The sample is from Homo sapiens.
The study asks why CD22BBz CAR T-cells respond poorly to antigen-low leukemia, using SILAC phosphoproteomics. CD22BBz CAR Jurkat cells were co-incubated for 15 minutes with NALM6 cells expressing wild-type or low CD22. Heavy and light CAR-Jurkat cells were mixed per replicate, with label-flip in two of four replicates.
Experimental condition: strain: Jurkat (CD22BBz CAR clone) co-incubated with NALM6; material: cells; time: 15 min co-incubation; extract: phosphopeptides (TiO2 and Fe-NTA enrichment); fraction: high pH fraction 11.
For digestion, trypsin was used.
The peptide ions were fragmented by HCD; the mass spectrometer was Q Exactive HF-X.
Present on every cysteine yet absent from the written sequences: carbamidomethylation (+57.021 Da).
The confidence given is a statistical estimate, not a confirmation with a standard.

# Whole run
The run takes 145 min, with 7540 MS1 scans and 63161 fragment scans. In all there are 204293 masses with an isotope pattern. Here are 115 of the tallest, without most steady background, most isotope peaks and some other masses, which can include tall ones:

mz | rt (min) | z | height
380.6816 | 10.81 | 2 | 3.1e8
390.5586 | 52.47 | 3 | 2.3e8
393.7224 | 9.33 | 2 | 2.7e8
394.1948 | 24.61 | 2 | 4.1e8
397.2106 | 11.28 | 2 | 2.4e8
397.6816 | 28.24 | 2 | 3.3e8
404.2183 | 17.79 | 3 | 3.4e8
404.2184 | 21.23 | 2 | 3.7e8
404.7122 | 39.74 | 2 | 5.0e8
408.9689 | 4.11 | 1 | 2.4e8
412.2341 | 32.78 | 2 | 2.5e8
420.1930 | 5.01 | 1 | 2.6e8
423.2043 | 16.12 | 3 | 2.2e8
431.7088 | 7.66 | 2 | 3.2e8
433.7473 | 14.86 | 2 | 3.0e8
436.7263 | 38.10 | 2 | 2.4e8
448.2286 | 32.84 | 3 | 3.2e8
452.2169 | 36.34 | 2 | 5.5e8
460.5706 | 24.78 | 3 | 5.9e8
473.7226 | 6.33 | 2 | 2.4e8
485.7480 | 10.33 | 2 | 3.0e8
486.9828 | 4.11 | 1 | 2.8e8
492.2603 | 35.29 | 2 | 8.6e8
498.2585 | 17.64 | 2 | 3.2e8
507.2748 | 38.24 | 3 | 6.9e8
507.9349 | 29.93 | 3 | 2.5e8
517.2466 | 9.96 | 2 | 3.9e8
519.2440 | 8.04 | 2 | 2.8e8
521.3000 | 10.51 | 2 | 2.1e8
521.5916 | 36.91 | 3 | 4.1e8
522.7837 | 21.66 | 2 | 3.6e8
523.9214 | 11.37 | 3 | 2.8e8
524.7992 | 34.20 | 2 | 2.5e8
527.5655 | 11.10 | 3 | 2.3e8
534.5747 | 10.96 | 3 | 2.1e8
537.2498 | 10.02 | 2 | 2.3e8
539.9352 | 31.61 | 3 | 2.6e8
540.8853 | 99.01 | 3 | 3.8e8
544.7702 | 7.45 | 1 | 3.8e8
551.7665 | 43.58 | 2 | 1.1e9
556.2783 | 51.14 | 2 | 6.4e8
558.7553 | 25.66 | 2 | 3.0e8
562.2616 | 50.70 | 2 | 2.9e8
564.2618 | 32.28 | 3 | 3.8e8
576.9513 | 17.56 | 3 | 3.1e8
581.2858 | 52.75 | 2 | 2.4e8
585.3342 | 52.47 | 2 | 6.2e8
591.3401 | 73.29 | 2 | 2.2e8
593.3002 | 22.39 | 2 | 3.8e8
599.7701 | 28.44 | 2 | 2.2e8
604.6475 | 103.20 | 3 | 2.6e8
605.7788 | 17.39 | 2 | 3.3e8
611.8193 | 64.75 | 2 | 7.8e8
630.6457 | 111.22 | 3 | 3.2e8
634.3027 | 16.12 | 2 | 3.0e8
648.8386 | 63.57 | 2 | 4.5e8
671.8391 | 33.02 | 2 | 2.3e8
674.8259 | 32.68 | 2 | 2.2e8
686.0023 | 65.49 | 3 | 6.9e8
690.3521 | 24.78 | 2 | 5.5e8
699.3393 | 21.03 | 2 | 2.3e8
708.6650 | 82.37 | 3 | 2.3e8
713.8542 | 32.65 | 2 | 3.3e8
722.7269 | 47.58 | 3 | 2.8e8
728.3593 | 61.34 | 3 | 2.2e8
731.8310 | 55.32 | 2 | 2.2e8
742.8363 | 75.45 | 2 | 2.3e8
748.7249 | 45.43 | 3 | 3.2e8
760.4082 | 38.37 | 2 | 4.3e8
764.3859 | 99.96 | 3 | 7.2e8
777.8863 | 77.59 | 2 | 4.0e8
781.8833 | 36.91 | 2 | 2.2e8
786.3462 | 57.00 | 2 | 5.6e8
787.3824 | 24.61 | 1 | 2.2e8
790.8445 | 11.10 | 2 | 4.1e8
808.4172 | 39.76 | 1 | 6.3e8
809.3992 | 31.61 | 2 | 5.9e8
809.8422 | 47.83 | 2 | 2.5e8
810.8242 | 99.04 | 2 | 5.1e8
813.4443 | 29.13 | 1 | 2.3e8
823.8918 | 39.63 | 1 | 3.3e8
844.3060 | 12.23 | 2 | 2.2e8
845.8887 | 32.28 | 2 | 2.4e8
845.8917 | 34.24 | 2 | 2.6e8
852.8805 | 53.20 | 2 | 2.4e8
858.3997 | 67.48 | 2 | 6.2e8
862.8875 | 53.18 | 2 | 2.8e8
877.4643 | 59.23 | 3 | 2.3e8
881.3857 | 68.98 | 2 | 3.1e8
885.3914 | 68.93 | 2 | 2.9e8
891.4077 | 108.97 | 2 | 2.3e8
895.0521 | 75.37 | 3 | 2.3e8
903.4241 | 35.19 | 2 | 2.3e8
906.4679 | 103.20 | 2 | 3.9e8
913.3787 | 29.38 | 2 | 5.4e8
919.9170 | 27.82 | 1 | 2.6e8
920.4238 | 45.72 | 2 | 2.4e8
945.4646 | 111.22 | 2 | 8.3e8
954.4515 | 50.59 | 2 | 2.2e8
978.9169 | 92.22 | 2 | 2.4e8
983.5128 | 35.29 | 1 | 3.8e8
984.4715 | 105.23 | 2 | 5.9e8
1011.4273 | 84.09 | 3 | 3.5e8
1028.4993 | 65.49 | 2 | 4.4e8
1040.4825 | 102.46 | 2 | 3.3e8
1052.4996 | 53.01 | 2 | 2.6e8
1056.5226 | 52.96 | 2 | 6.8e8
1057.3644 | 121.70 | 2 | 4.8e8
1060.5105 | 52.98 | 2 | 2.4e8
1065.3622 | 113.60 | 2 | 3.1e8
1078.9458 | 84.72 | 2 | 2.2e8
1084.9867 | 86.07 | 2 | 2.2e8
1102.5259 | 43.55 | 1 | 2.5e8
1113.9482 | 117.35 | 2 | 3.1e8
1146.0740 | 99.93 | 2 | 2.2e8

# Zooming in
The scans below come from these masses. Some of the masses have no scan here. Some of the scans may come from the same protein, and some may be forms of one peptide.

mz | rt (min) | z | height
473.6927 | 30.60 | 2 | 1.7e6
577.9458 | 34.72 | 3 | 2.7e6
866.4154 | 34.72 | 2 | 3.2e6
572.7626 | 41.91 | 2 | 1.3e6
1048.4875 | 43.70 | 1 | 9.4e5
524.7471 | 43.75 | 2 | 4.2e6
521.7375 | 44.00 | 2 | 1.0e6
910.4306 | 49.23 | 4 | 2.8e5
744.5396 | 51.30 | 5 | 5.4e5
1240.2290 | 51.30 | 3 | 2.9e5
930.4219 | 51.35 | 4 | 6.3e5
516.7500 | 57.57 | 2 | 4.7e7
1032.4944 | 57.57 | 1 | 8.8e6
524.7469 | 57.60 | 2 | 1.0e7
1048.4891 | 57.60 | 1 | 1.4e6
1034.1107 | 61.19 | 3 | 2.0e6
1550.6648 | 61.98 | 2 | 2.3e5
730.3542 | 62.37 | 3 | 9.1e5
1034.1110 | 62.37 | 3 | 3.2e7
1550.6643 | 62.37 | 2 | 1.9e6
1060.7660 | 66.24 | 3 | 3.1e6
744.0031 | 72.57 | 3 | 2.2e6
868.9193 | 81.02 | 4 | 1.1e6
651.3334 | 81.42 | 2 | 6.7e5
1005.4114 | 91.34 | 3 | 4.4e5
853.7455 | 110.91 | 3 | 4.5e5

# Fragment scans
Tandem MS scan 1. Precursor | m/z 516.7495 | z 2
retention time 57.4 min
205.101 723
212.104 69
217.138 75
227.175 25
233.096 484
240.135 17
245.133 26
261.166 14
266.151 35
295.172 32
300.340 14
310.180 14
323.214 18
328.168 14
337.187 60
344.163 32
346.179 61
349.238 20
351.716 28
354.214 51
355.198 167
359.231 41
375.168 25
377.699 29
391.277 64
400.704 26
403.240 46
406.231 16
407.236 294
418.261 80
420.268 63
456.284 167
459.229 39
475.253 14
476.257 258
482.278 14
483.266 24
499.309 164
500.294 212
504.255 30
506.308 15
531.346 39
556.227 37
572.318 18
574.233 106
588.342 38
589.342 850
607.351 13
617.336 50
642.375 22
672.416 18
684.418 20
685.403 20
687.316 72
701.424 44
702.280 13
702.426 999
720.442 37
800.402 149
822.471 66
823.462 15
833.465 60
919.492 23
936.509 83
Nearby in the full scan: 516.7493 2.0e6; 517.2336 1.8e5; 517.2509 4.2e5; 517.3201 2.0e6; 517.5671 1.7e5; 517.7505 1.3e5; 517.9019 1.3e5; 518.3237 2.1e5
Proposed peptides:
1. TMIIS(ph)PER(+6) (prob. 0.99)
Annotated peaks: 310.180 y2, 407.236 y3, 574.233 y4, 687.316 y5, 344.163 y5^2, 800.402 y6, 400.704 y6^2, 233.096 b2, 346.179 b3, 476.257 y4-98, 556.227 y4-18, 589.342 y5-98, 295.172 y5-98^2, 702.426 y6-98, 351.716 y6-98^2, 833.465 y7-98, 328.168 b3-18, 205.101 a2, 217.138 int MI-28, 227.175 int II, 245.133 int MI

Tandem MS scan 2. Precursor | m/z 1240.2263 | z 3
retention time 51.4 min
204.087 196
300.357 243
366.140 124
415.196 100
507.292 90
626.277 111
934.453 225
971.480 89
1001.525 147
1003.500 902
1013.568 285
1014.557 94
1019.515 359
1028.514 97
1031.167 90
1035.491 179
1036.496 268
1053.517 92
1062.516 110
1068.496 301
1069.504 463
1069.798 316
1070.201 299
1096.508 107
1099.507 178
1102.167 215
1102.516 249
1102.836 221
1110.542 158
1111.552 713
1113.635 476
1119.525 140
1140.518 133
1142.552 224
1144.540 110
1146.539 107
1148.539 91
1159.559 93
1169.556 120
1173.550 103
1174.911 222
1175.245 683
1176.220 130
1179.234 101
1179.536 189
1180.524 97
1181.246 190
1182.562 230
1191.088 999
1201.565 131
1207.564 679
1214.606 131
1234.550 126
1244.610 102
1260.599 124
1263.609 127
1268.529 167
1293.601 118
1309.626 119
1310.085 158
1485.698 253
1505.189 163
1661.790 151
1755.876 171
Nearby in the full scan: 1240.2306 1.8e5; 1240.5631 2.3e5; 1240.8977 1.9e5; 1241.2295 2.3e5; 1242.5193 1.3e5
Proposed peptides:
1. IWDPTPSHTPAGAAT(ph)PGR(+6)GDTPGHAT(ph)PGHGGATSSAR(+6) (prob. 0.45)
2. IWDPTPSHTPAGAAT(ph)PGR(+6)GDT(ph)PGHATPGHGGATSSAR(+6) (prob. 0.10)
3. anything else (prob. 0.45)
Same sequence; the site is what is uncertain.
Annotated peaks for the leading candidate: 1003.500 y11, 1068.496 y22^2, 1505.189 y31^2, 1102.167 y34^3, 415.196 b3, 934.453 b8, 1035.491 b9, 1260.599 b12, 1019.515 y22-98^2, 1293.601 y28-98^2, 1485.698 b15-98, 1207.564 precursor-98^3, 1234.550 precursor-17^3

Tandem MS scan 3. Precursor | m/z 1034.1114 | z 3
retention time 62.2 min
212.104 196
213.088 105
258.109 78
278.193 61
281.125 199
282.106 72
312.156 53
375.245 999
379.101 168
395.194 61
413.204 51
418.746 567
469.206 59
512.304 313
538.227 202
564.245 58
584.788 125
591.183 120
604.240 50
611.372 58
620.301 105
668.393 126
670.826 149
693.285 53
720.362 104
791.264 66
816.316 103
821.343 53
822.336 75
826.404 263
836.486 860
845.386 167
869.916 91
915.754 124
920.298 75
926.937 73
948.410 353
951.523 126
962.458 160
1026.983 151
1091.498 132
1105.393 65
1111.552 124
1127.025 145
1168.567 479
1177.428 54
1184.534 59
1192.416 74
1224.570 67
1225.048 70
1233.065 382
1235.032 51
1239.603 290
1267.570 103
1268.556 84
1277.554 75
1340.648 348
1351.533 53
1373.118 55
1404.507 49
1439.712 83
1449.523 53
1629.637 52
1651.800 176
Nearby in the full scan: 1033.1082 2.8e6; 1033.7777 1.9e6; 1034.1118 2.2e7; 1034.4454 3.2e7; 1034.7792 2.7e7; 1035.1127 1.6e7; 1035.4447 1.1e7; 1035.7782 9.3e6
Proposed peptides:
1. AGEPNS(ph)PDAEEANSPDVTAGCDPAGVHPPR(+6) (prob. 0.99)
Annotated peaks: 278.193 y2, 375.245 y3, 512.304 y4, 611.372 y5, 668.393 y6, 836.486 y8, 418.746 y8^2, 951.523 y9, 1111.552 y10, 1168.567 y11, 584.788 y11^2, 1239.603 y12, 620.301 y12^2, 1340.648 y13, 670.826 y13^2, 1439.712 y14, 720.362 y14^2, 1651.800 y16, 826.404 y16^2, 869.916 y17^2, 926.937 y18^2, 962.458 y19^2, 1026.983 y20^2, 1091.498 y21^2, 1127.025 y22^2, 1184.534 y23^2, 1233.065 y24^2, 948.410 y27^3, 258.109 b3, 469.206 b5, 1449.523 b14, 1267.570 y25-98^2, 1373.118 y27-98^2, 538.227 b6-98, 821.343 b9-98, 1351.533 b14-98, 212.104 int PN, 213.088 int PD, 312.156 int PDV, 379.101 int PNS(ph), 413.204 int PDVT, 591.183 int PNS(ph)PD

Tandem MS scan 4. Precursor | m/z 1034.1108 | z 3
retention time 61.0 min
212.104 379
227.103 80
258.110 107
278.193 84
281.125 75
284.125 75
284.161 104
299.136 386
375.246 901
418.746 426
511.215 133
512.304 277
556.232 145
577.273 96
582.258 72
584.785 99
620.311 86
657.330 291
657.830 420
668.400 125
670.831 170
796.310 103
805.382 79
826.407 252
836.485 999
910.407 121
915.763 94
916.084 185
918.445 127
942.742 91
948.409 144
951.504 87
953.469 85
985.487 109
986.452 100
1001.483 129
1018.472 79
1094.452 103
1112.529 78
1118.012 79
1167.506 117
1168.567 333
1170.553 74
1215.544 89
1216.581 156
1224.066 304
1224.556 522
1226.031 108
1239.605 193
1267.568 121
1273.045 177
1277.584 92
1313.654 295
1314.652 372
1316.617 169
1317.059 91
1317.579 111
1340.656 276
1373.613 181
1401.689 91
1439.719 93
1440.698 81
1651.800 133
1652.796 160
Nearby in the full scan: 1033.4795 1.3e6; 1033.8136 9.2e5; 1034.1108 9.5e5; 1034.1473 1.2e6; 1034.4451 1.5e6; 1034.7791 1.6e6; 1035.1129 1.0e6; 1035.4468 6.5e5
Same precursor as scan 3. A modification may sit on another residue here, which would move the fragments between the two sites. Shared peaks include that scan's y12, y12^2, y13, y13^2, y14, y16, y16^2 and y27^3.
Proposed peptides:
1. AGEPNSPDAEEANS(ph)PDVTAGCDPAGVHPPR(+6) (prob. 0.99)
Annotated peaks: 278.193 y2, 375.246 y3, 512.304 y4, 668.400 y6, 836.485 y8, 418.746 y8^2, 951.504 y9, 1168.567 y11, 584.785 y11^2, 1239.605 y12, 620.311 y12^2, 1340.656 y13, 670.831 y13^2, 1439.719 y14, 1651.800 y16, 826.407 y16^2, 1273.045 y24^2, 948.409 y27^3, 258.110 b3, 556.232 b6, 1118.012 y22-98^2, 1224.066 y24-98^2, 1267.568 y25-98^2, 212.104 int PN, 227.103 int EP, 281.125 int PNS-18, 284.125 int GEP, 299.136 int PNS, 511.215 int PNSPD, 582.258 int PNSPDA, 1652.796 y16 isotope

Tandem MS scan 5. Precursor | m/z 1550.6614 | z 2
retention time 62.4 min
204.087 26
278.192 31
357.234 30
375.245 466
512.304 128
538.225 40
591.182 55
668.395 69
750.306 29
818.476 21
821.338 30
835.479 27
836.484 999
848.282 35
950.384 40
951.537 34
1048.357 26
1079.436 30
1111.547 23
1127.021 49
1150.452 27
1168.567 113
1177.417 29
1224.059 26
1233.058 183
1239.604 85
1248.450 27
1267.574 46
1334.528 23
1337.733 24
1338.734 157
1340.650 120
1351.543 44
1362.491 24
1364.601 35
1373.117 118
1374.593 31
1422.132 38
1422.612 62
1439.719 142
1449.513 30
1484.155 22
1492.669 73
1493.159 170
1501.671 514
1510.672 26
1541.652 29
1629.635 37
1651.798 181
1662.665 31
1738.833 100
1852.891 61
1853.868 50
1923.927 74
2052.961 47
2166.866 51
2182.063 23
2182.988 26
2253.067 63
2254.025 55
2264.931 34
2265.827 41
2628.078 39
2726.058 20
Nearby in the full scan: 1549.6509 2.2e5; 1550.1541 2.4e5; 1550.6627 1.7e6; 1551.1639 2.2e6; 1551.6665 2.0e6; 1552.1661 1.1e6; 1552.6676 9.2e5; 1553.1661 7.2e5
The same neutral mass as scan 4, in a different charge state. A modification may sit on another residue here, which would move the fragments between the two sites. The peaks in common include scan 4's y4, y6, y8, y11, y12, y13, y14 and y16.
Proposed peptides:
1. AGEPNS(ph)PDAEEANSPDVTAGCDPAGVHPPR(+6) (prob. 0.99)
Annotated peaks: 278.192 y2, 375.245 y3, 512.304 y4, 668.395 y6, 836.484 y8, 1111.547 y10, 1168.567 y11, 1239.604 y12, 1340.650 y13, 1439.719 y14, 1651.798 y16, 1738.833 y17, 1852.891 y18, 1923.927 y19, 2052.961 y20, 2253.067 y22, 1127.021 y22^2, 1233.058 y24^2, 848.282 b8, 1048.357 b10, 1177.417 b11, 1248.450 b12, 1362.491 b13, 1449.513 b14, 2726.058 b27, 357.234 y3-18, 1224.059 y24-18^2, 1267.574 y25-98^2, 1373.117 y27-98^2, 538.225 b6-98, 750.306 b8-98, 821.338 b9-98, 950.384 b10-98, 1079.436 b11-98, 1150.452 b12-98, 1351.543 b14-98, 2166.866 b22-98, 2628.078 b27-98, 1501.671 precursor-98^2, 1541.652 precursor-18^2, 591.182 int PNS(ph)PD

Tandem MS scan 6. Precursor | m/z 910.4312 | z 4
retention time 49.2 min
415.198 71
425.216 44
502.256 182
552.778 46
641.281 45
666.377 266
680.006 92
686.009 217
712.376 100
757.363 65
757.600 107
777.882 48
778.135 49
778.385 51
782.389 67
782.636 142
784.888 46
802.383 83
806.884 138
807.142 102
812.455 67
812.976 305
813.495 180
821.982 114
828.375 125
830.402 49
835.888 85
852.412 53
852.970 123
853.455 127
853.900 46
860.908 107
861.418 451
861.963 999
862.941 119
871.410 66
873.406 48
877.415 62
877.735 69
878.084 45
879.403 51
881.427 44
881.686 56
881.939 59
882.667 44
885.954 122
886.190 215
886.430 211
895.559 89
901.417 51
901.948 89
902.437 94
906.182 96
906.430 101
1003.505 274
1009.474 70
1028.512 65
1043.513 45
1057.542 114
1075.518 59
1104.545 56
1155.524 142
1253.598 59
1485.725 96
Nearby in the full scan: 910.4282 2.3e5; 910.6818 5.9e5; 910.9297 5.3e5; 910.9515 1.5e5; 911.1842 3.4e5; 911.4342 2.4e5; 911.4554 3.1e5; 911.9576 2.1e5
Proposed peptides:
1. IWDPTPSHT(ph)PAGAATPGR(+6)GDTPGHATPGHGGATSSAR(+6) (prob. 0.35)
2. IWDPT(ph)PSHTPAGAATPGR(+6)GDTPGHATPGHGGATSSAR(+6) (prob. 0.25)
3. IWDPTPS(ph)HTPAGAATPGR(+6)GDTPGHATPGHGGATSSAR(+6) (prob. 0.15)
4. IWDPTPSHTPAGAAT(ph)PGR(+6)GDTPGHATPGHGGATSSAR(+6) (prob. 0.15)
Same sequence; the site is what is uncertain.
Annotated peaks for the leading candidate: 712.376 y8, 425.216 y9^2, 1003.505 y11, 502.256 y11^2, 1104.545 y12, 552.778 y12^2, 1028.512 y22^2, 686.009 y22^3, 902.437 y29^3, 1009.474 y32^3, 1075.518 y34^3, 806.884 y34^4, 415.198 b3, 757.363 b22^3, 879.403 b26^3, 861.418 y19-18^2, 1253.598 y28-18^2, 1485.725 b15-98, 1155.524 b23-17^2, 906.182 precursor-17^4, 807.142 y34^4 isotope, 906.430 precursor-17^4 isotope

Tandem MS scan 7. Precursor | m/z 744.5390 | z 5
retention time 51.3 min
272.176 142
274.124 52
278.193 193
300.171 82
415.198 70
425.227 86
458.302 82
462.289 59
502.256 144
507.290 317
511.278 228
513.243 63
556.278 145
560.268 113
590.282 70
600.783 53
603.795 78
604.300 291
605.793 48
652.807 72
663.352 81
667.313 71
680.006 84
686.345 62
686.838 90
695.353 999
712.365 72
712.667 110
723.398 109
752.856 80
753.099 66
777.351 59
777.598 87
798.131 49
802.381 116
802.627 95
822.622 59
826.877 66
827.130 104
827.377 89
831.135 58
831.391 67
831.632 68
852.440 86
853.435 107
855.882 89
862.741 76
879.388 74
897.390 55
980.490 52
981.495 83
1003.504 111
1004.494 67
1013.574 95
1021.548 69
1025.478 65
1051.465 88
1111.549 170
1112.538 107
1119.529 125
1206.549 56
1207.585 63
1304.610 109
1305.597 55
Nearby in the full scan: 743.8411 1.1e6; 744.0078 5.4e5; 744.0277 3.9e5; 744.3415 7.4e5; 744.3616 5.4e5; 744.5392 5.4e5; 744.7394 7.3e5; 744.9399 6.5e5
Proposed peptides: no peptide assigned

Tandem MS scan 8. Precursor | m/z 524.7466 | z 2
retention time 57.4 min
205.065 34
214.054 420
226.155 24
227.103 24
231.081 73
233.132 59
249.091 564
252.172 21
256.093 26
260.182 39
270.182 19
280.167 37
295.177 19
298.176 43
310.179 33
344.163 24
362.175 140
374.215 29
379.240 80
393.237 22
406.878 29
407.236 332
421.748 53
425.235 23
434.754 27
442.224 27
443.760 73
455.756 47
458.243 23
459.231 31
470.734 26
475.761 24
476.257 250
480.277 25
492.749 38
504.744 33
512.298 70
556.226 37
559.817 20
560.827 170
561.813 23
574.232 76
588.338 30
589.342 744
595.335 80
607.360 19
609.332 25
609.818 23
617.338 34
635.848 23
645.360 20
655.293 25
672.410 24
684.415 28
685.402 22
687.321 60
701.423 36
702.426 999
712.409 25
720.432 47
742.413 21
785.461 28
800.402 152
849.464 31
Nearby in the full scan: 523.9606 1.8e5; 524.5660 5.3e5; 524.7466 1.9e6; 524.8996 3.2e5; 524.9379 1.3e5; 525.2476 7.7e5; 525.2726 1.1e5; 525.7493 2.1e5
Relative to scan 1, the neutral mass is about 15.99 Da heavier. The peaks in common include scan 1's y2, y3, y4, y5, y5^2 and y6. Shifted by that mass: that scan's b2 to 249.091, b3 to 362.175.
Proposed peptides:
1. TM(ox)IIS(ph)PER(+6) (prob. 0.99)
Annotated peaks: 310.179 y2, 407.236 y3, 574.232 y4, 687.321 y5, 344.163 y5^2, 800.402 y6, 249.091 b2, 362.175 b3, 476.257 y4-98, 556.226 y4-18, 589.342 y5-98, 295.177 y5-98^2, 702.426 y6-98, 849.464 y7-98, 425.235 y7-98^2, 231.081 b2-18, 298.176 b3-64, 475.761 precursor-98^2, 492.749 precursor-64^2, 227.103 int PE

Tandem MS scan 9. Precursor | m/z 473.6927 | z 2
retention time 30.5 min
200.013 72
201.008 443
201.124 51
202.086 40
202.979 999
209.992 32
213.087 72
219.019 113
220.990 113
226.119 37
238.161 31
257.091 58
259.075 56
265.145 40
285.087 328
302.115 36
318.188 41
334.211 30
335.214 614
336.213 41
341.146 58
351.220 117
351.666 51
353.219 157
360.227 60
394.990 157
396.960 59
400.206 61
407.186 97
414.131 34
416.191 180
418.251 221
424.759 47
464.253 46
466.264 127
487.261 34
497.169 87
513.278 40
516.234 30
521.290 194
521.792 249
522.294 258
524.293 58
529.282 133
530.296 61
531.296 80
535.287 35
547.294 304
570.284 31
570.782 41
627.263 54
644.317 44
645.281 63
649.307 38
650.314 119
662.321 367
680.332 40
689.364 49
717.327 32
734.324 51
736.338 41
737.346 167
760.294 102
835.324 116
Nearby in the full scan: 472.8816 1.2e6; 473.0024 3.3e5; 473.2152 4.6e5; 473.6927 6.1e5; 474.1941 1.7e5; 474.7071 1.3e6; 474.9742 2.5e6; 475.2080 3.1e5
Proposed peptides:
1. WDET(ph)PGR(+6) (prob. 0.99)
Annotated peaks: 238.161 y2, 335.214 y3, 516.234 y4, 645.281 y5, 760.294 y6, 302.115 b2, 318.188 y3-17, 418.251 y4-98, 547.294 y5-98, 627.263 y5-18, 662.321 y6-98

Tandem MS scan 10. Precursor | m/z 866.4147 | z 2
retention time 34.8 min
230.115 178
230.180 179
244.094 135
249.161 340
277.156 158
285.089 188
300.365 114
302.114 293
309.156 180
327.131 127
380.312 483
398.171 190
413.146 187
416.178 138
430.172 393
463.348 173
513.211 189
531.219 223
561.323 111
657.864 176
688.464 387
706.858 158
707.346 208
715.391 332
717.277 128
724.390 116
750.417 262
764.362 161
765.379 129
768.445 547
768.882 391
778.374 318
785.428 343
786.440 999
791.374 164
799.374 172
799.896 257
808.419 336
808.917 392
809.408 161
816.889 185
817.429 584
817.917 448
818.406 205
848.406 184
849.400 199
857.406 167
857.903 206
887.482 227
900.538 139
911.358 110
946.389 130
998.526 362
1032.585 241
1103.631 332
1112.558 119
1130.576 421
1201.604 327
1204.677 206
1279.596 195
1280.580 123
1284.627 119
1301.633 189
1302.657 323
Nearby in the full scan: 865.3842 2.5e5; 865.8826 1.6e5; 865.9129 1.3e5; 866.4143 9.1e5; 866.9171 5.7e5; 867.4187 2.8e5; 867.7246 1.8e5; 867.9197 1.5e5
Proposed peptides:
1. WDQTADQTPGAT(ph)PK(+4)K(+4) (prob. 0.99)
Annotated peaks: 380.312 y3, 561.323 y4, 786.440 y7, 887.482 y8, 1130.576 y10, 1201.604 y11, 1302.657 y12, 302.114 b2, 430.172 b3, 531.219 b4, 717.277 b6, 946.389 b8, 463.348 y4-98, 688.464 y7-98, 998.526 y9-17, 1032.585 y10-98, 1112.558 y10-18, 1103.631 y11-98, 1204.677 y12-98, 1284.627 y12-18, 706.858 y13-18^2, 707.346 y13-17^2, 724.390 y14-98^2, 764.362 y14-18^2, 413.146 b3-17, 513.211 b4-18, 817.429 precursor-98^2, 857.406 precursor-18^2, 857.903 precursor-17^2, 230.115 int QT, 230.180 int PK(+4), 244.094 int DQ, 416.178 int DQTA

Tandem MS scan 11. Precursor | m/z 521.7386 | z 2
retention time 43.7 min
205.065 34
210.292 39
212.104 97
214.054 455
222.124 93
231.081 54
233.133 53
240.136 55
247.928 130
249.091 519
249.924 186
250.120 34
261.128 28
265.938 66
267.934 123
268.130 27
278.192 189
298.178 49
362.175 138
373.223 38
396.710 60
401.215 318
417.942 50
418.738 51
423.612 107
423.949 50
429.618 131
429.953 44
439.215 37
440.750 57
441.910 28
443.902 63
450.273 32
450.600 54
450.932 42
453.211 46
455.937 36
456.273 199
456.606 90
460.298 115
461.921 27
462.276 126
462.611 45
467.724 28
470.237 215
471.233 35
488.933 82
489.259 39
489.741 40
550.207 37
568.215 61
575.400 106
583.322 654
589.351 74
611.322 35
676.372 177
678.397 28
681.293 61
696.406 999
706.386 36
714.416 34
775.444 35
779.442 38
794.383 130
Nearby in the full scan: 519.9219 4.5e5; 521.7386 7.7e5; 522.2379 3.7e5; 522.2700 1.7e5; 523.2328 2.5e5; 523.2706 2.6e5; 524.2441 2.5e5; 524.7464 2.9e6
Relative to scan 8, the neutral mass is about 6.02 Da lighter. Shared peaks include that scan's b2 and b3. Moved by the same mass: that scan's y3 to 401.215, y4 to 568.215, y5 to 681.293, y6 to 794.383.
Proposed peptides:
1. TM(ox)IIS(ph)PER (prob. 0.99)
Annotated peaks: 401.215 y3, 568.215 y4, 681.293 y5, 794.383 y6, 249.091 b2, 362.175 b3, 470.237 y4-98, 550.207 y4-18, 583.322 y5-98, 696.406 y6-98, 231.081 b2-18, 298.178 b3-64, 489.741 precursor-64^2, 233.133 int M(ox)I-28, 261.128 int M(ox)I

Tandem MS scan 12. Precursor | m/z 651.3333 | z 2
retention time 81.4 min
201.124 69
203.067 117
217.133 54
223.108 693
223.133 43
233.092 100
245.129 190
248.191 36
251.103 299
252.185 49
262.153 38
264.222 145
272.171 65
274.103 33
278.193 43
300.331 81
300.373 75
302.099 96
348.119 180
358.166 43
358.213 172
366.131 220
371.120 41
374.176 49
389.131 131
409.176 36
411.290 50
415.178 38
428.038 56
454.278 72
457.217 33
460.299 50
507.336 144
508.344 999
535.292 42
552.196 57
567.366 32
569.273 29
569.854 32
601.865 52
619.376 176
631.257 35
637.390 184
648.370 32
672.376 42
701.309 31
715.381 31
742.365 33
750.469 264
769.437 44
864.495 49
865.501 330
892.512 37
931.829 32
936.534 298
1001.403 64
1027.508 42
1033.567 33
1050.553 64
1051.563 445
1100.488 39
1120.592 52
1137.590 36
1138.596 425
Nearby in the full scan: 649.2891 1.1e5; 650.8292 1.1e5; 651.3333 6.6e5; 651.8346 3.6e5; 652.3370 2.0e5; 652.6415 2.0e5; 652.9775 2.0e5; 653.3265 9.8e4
Proposed peptides:
1. YSDADIEPFLK(+4) (prob. 0.99)
Annotated peaks: 264.222 y2, 411.290 y3, 508.344 y4, 637.390 y5, 750.469 y6, 865.501 y7, 936.534 y8, 1051.563 y9, 1138.596 y10, 251.103 b2, 366.131 b3, 552.196 b5, 619.376 y5-18, 1120.592 y10-18, 233.092 b2-18, 348.119 b3-18, 223.108 a2, 203.067 int SD, 217.133 int PF-28, 245.129 int PF, 274.103 int SDA, 302.099 int DAD, 358.213 int PFL, 389.131 int SDAD

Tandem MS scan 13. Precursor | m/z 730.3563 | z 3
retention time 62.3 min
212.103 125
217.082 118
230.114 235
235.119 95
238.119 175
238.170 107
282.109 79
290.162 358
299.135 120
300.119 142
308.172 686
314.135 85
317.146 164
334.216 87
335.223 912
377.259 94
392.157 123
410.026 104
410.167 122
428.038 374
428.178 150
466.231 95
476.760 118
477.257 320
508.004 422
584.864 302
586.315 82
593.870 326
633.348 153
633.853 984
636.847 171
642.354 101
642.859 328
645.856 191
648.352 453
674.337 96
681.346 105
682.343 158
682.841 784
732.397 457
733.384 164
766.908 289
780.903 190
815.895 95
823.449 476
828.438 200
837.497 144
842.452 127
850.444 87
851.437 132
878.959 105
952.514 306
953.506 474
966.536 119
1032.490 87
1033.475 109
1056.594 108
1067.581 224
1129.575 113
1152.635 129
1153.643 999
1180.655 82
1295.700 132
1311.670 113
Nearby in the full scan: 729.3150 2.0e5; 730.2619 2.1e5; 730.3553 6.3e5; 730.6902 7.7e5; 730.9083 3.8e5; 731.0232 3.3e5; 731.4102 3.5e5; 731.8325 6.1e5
Proposed peptides:
1. ESTQLS(ph)PADLTEGK(+4)PTDPSK(+4) (prob. 0.99)
Annotated peaks: 238.170 y2, 335.223 y3, 648.352 y6, 837.497 y8, 966.536 y9, 1067.581 y10, 1295.700 y12, 732.397 y14^2, 815.895 y15^2, 217.082 b2, 766.908 y15-98^2, 823.449 y16-98^2, 300.119 b3-18, 428.178 b4-18, 299.135 int STQ-18, 314.135 int PTD, 317.146 int STQ

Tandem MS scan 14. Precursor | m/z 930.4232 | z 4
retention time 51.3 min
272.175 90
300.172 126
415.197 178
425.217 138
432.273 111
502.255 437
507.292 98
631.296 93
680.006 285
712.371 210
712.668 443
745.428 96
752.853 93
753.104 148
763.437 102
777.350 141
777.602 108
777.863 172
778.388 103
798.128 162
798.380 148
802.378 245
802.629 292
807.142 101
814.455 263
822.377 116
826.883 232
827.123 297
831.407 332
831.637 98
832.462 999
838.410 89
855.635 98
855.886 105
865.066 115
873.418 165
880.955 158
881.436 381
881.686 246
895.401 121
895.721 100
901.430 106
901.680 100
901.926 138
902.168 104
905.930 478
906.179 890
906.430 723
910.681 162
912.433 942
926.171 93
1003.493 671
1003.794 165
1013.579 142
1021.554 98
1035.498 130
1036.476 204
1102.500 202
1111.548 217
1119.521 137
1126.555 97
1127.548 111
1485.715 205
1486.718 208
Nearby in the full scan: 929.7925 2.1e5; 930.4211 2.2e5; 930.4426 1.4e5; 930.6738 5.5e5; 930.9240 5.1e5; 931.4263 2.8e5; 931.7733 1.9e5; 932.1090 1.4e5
Proposed peptides:
1. IWDPTPSHTPAGAAT(ph)PGR(+6)GDTPGHAT(ph)PGHGGATSSAR(+6) (prob. 0.40)
2. IWDPTPSHTPAGAAT(ph)PGR(+6)GDT(ph)PGHATPGHGGATSSAR(+6) (prob. 0.15)
3. IWDPTPSHT(ph)PAGAATPGR(+6)GDTPGHAT(ph)PGHGGATSSAR(+6) (prob. 0.10)
4. IWDPT(ph)PSHTPAGAATPGR(+6)GDTPGHAT(ph)PGHGGATSSAR(+6) (prob. 0.10)
5. anything else (prob. 0.25)
Same sequence; the site is what is uncertain.
Annotated peaks for the leading candidate: 712.371 y8, 425.217 y9^2, 1003.493 y11, 502.255 y11^2, 712.668 y22^3, 895.401 y28^3, 1003.794 y31^3, 855.635 y35^4, 300.172 b2, 415.197 b3, 1035.498 b9, 1036.476 b20^2, 831.407 y9-18, 1485.715 b15-98, 272.175 a2, 905.930 precursor-98^4, 926.171 precursor-17^4, 855.886 y35^4 isotope, 906.179 precursor-98^4 isotope, 906.430 precursor-98^4 2nd isotope, 1486.718 b15-98 isotope

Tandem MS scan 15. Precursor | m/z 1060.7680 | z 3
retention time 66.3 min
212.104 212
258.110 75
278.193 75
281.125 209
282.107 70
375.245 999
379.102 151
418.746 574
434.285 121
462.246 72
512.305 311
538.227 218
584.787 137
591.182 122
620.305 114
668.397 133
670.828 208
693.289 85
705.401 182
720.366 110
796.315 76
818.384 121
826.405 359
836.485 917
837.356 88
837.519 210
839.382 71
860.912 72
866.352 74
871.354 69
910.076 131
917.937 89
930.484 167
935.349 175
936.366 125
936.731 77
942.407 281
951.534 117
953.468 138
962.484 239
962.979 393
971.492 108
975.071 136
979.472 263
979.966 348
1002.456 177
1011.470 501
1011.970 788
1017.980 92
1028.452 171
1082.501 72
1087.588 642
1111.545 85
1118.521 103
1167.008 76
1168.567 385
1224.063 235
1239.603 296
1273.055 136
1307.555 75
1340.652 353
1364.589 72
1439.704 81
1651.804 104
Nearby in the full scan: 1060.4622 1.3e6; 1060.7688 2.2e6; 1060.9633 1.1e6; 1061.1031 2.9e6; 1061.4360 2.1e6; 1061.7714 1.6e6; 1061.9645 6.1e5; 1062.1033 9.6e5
Relative to scan 3, this peptide measures about 79.97 Da heavier. Shared peaks include scan 3's y11^2, y12, y12^2, y13, y13^2, y14^2, y16 and y16^2. Shifted by that mass, divided by the ion's charge: scan 3's y22^2 to 1167.008, y24^2 to 1273.055, y27^3 to 975.071.
Proposed peptides:
1. AGEPNS(ph)PDAEEANS(ph)PDVTAGCDPAGVHPPR(+6) (prob. 0.99)
Annotated peaks: 278.193 y2, 375.245 y3, 512.305 y4, 668.397 y6, 836.485 y8, 418.746 y8^2, 1111.545 y10, 1168.567 y11, 584.787 y11^2, 1239.603 y12, 620.305 y12^2, 1340.652 y13, 670.828 y13^2, 720.366 y14^2, 1651.804 y16, 826.405 y16^2, 1167.008 y22^2, 1273.055 y24^2, 975.071 y27^3, 258.110 b3, 860.912 y17-98^2, 917.937 y18-98^2, 1017.980 y20-98^2, 1082.501 y21-98^2, 1224.063 y24-98^2, 1307.555 y25-98^2, 1364.589 y26-98^2, 538.227 b6-98, 212.104 int PN, 379.102 int PNS(ph), 462.246 int PAGVH, 591.182 int PNS(ph)PD

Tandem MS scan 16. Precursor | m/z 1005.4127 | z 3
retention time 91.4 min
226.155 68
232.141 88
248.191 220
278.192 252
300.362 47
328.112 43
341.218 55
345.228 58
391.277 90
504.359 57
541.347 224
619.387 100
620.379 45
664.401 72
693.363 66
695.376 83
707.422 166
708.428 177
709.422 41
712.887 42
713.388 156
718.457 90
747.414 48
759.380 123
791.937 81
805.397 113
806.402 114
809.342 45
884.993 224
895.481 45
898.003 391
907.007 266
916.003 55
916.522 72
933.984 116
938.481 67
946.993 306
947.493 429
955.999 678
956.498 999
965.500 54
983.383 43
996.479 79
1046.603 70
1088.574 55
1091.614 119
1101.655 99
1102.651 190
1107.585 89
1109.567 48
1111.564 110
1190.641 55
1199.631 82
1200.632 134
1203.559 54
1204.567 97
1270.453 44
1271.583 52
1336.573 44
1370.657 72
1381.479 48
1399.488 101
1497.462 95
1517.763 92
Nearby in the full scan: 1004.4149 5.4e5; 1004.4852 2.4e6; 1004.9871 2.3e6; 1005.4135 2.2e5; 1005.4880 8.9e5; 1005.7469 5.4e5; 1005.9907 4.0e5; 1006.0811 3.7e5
Proposed peptides:
1. HS(ph)TSGTDEGEDGDEPDDGSNDVVDLLPR(+6) (prob. 0.35)
2. HSTS(ph)GTDEGEDGDEPDDGSNDVVDLLPR(+6) (prob. 0.30)
3. HSTSGT(ph)DEGEDGDEPDDGSNDVVDLLPR(+6) (prob. 0.15)
4. HST(ph)SGTDEGEDGDEPDDGSNDVVDLLPR(+6) (prob. 0.10)
Same sequence; the site is what is uncertain.
Annotated peaks for the leading candidate: 278.192 y2, 391.277 y3, 504.359 y4, 619.387 y5, 718.457 y6, 1046.603 y9, 1190.641 y11, 1517.763 y14, 759.380 y14^2, 1497.462 b14, 983.383 b10-98, 1270.453 b13-98, 1399.488 b14-98

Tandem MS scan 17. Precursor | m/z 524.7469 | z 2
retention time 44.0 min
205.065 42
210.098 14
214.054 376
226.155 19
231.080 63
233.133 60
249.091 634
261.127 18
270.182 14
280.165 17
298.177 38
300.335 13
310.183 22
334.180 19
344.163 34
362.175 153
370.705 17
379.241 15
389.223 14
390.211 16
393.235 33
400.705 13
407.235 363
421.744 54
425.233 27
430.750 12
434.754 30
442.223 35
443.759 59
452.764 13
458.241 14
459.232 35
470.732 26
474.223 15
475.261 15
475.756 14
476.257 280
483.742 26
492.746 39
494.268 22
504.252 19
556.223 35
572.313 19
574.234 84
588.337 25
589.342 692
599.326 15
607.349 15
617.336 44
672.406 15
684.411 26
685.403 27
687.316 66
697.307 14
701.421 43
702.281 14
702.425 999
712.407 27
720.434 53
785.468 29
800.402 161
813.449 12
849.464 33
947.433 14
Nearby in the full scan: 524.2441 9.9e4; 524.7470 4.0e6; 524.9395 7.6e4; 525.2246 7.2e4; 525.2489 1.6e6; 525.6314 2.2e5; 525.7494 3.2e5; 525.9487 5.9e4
Same precursor as scan 8, but 13 min earlier. Shared peaks include scan 8's b2, b3, y2, y3, y4, y5, y5^2 and y6.
Proposed peptides:
1. TM(ox)IIS(ph)PER(+6) (prob. 0.99)
Annotated peaks: 310.183 y2, 407.235 y3, 574.234 y4, 687.316 y5, 344.163 y5^2, 800.402 y6, 400.705 y6^2, 947.433 y7, 474.223 y7^2, 249.091 b2, 362.175 b3, 475.261 b4, 389.223 y3-18, 390.211 y3-17, 476.257 y4-98, 556.223 y4-18, 589.342 y5-98, 702.425 y6-98, 849.464 y7-98, 425.233 y7-98^2, 442.223 y7-64^2, 231.080 b2-18, 298.177 b3-64, 334.180 a3, 475.756 precursor-98^2, 492.746 precursor-64^2, 233.133 int M(ox)I-28, 261.127 int M(ox)I

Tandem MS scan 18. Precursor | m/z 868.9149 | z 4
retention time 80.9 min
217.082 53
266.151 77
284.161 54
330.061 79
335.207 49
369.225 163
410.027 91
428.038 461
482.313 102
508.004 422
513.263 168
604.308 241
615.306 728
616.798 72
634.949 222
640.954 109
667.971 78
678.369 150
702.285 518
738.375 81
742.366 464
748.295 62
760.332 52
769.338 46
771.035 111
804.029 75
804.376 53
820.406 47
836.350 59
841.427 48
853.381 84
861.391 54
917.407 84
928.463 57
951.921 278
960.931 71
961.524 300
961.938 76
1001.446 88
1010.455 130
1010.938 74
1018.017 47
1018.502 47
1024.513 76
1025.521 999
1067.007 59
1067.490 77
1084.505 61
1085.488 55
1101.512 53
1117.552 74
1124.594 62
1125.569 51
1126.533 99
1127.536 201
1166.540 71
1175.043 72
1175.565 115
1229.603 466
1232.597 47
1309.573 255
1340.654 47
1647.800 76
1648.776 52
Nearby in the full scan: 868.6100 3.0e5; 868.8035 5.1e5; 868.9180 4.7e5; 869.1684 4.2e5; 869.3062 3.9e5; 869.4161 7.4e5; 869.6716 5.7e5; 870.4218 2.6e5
Proposed peptides: none found

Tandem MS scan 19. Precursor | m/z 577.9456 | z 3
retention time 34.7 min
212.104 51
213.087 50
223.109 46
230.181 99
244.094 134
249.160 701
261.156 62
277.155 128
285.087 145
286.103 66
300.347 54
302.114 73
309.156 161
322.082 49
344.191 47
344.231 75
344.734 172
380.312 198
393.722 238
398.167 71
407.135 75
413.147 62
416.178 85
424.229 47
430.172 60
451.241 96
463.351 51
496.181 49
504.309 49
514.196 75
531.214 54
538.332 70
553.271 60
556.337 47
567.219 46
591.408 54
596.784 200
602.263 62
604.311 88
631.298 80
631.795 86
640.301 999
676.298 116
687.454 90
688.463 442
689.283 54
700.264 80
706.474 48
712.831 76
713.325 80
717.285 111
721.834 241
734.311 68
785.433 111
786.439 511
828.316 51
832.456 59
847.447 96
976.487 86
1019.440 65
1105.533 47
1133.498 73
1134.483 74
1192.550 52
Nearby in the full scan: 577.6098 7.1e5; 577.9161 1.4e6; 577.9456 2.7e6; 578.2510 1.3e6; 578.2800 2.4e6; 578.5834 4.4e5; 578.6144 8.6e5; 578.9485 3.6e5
Same neutral mass as scan 10, in a different charge state and at about the same time. Shared peaks include that scan's b2, b3, b6, y3 and y7.
Proposed peptides:
1. WDQTADQTPGAT(ph)PK(+4)K(+4) (prob. 0.99)
Annotated peaks: 380.312 y3, 786.439 y7, 393.722 y7^2, 302.114 b2, 430.172 b3, 602.263 b5, 717.285 b6, 463.351 y4-98, 591.408 y6-98, 688.463 y7-98, 344.734 y7-98^2, 413.147 b3-17, 514.196 b4-17, 700.264 b6-17, 828.316 b7-17, 407.135 int PGAT(ph), 416.178 int DQTA

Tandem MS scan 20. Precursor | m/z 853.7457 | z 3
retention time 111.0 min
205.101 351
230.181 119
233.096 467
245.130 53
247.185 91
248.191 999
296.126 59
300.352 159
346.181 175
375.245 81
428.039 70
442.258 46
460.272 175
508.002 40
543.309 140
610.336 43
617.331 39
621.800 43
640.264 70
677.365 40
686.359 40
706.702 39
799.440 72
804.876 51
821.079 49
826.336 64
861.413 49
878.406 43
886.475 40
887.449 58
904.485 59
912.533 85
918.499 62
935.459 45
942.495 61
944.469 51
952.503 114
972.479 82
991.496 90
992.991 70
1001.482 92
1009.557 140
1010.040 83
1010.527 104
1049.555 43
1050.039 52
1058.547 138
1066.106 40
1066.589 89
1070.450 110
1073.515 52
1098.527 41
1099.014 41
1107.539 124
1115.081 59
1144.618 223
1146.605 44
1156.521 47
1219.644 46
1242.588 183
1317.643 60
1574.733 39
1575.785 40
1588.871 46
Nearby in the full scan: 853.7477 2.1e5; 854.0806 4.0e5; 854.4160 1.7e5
Proposed peptides:
1. TMIIS(ph)PER(+6)LDPFADGGK(+4)T(ph)PDPK(+4) (prob. 0.99)
Annotated peaks: 248.191 y2, 460.272 y4, 887.449 y8, 1073.515 y10, 1317.643 y12, 233.096 b2, 346.181 b3, 1242.588 b10, 621.800 b10^2, 1099.014 b19^2, 1156.521 b20^2, 230.181 y2-18, 442.258 y4-18, 543.309 y5-98, 610.336 y12-98^2, 918.499 y17-98^2, 1058.547 y19-98^2, 1098.527 y19-18^2, 1115.081 y20-98^2, 1144.618 b10-98, 205.101 a2, 821.079 precursor-98^3, 245.130 int MI

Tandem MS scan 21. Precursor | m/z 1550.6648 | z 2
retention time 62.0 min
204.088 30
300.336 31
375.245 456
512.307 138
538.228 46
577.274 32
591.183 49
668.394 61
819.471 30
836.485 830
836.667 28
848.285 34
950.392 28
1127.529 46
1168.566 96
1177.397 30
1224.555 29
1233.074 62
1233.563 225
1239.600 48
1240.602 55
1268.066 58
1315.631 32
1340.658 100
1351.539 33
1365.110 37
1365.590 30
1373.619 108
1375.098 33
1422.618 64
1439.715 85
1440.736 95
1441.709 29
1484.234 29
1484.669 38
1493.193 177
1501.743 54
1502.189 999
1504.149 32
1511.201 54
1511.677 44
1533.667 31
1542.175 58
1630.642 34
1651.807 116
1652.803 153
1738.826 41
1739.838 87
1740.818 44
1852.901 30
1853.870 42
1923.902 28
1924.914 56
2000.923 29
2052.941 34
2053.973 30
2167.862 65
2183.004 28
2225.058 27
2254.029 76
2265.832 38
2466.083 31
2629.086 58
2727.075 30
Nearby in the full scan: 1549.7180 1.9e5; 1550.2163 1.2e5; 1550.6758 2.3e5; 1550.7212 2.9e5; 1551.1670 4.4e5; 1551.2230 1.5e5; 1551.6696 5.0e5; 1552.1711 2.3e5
Same neutral mass as scan 3, at another charge and at about the same time. Recurring here: that scan's y6, y8, y11, y12, y13, y14, y16 and y24^2.
Proposed peptides:
1. AGEPNS(ph)PDAEEANSPDVTAGCDPAGVHPPR(+6) (prob. 0.99)
Annotated peaks: 375.245 y3, 512.307 y4, 668.394 y6, 836.485 y8, 1168.566 y11, 1239.600 y12, 1340.658 y13, 1439.715 y14, 1651.807 y16, 1738.826 y17, 1852.901 y18, 1923.902 y19, 2052.941 y20, 1233.074 y24^2, 848.285 b8, 1177.397 b11, 819.471 y8-17, 1224.555 y24-17^2, 538.228 b6-98, 950.392 b10-98, 1351.539 b14-98, 591.183 int PNS(ph)PD, 1240.602 y12 isotope, 1652.803 y16 isotope, 1924.914 y19 isotope

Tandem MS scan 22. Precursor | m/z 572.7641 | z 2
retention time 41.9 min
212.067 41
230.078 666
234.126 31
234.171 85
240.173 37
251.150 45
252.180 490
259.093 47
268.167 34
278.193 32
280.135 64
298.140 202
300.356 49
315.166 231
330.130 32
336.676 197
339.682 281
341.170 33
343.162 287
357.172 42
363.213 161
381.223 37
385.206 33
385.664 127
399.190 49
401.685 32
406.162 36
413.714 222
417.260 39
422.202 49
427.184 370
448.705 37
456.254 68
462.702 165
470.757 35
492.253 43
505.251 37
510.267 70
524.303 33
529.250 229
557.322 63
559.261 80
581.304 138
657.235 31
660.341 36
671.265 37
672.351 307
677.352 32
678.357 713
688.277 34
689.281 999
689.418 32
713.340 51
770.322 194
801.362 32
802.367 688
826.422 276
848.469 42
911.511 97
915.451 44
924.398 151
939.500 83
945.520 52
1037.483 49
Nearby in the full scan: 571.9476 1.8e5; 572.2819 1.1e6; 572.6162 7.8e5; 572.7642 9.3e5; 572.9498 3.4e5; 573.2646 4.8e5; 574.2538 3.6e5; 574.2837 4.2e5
Proposed peptides:
1. DGGLICTSCR(+6) (prob. 0.99)
Annotated peaks: 341.170 y2, 529.250 y4, 689.281 y5, 802.367 y6, 401.685 y6^2, 915.451 y7, 230.078 b3, 343.162 b4, 671.265 y5-18, 212.067 b3-18, 315.166 a4

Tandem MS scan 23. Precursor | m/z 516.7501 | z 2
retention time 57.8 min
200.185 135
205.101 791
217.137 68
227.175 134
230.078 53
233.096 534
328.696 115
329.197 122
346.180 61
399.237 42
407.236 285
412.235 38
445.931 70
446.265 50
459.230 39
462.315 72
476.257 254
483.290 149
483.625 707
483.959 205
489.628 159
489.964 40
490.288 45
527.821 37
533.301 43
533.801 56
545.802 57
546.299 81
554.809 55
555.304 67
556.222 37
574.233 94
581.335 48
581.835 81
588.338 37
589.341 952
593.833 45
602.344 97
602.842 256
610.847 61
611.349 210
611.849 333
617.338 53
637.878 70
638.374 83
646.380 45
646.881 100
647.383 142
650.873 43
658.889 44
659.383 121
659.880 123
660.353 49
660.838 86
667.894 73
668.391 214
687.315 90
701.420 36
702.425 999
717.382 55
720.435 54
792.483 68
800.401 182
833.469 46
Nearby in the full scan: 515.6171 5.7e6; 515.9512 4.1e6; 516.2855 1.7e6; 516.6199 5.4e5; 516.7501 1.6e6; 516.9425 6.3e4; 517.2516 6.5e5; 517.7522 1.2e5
The same precursor as scan 1 and at about the same time. Recurring here: that scan's b2, b3, y3, y4, y5 and y6.
Proposed peptides:
1. TMIIS(ph)PER(+6) (prob. 0.99)
Annotated peaks: 407.236 y3, 574.233 y4, 687.315 y5, 800.401 y6, 233.096 b2, 346.180 b3, 476.257 y4-98, 556.222 y4-18, 589.341 y5-98, 702.425 y6-98, 833.469 y7-98, 205.101 a2, 227.175 int II

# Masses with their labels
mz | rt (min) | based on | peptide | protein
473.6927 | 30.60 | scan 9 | WDET(ph)PGR(+6) | SF3B1
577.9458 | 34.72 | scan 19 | WDQTADQTPGAT(ph)PK(+4)K(+4) | SF3B1
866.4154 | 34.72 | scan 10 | WDQTADQTPGAT(ph)PK(+4)K(+4) | SF3B1
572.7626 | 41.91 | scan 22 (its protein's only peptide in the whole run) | DGGLICTSCR(+6) | CORO1A (rests on one peptide)
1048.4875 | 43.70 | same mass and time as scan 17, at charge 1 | TM(ox)IIS(ph)PER(+6) | SF3B1
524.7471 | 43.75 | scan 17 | TM(ox)IIS(ph)PER(+6) | SF3B1
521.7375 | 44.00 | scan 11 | TM(ox)IIS(ph)PER | SF3B1
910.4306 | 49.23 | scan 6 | IWDPTPSHT(ph)PAGAATPGR(+6)GDTPGHATPGHGGATSSAR(+6) (site uncertain) | SF3B1
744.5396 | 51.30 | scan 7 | unassigned | -
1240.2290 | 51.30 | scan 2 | IWDPTPSHTPAGAAT(ph)PGR(+6)GDTPGHAT(ph)PGHGGATSSAR(+6) (only a guess) | SF3B1, if the peptide is right
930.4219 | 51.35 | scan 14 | IWDPTPSHTPAGAAT(ph)PGR(+6)GDTPGHAT(ph)PGHGGATSSAR(+6) (only a guess) | SF3B1, if the peptide is right
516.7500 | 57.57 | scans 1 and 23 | TMIIS(ph)PER(+6) | SF3B1
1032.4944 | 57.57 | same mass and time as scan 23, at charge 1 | TMIIS(ph)PER(+6) | SF3B1
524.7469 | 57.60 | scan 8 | TM(ox)IIS(ph)PER(+6) | SF3B1
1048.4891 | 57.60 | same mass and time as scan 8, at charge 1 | TM(ox)IIS(ph)PER(+6) | SF3B1
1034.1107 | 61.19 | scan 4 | AGEPNSPDAEEANS(ph)PDVTAGCDPAGVHPPR(+6) | NSUN2
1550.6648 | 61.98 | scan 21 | AGEPNS(ph)PDAEEANSPDVTAGCDPAGVHPPR(+6) | NSUN2
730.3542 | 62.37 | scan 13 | ESTQLS(ph)PADLTEGK(+4)PTDPSK(+4) | NSUN2
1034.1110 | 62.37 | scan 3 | AGEPNS(ph)PDAEEANSPDVTAGCDPAGVHPPR(+6) | NSUN2
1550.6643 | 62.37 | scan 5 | AGEPNS(ph)PDAEEANSPDVTAGCDPAGVHPPR(+6) | NSUN2
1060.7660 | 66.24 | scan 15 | AGEPNS(ph)PDAEEANS(ph)PDVTAGCDPAGVHPPR(+6) | NSUN2
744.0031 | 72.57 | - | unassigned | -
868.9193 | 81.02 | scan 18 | unassigned | -
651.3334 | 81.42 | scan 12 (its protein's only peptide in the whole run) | YSDADIEPFLK(+4) | CKAP5 (rests on one peptide)
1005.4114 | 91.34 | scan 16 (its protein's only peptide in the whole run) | HS(ph)TSGTDEGEDGDEPDDGSNDVVDLLPR(+6) (site uncertain) | CKAP5 (rests on one peptide)
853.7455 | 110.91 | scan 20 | TMIIS(ph)PER(+6)LDPFADGGK(+4)T(ph)PDPK(+4) | SF3B1

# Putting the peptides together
- Scans 1, 6, 8, 9, 10, 11, 17, 19, 20 and 23: 5 peptides of Splicing factor 3B subunit 1 (SF3B1, O75533). These scans cover residues 125-146, 200-214, 232-238 and 253-289 of its 1304 residues. Scans 2 and 14 may belong here too.
- Scans 3, 4, 5, 13, 15 and 21: 2 peptides of RNA cytosine C(5)-methyltransferase NSUN2 (NSUN2, Q08J23). These scans cover residues 451-470 and 738-767 of its 767 residues.
- Scans 12 and 16: 2 peptides of Cytoskeleton-associated protein 5 (CKAP5, Q14008). These scans cover residues 827-854 and 1860-1870 of its 2032 residues.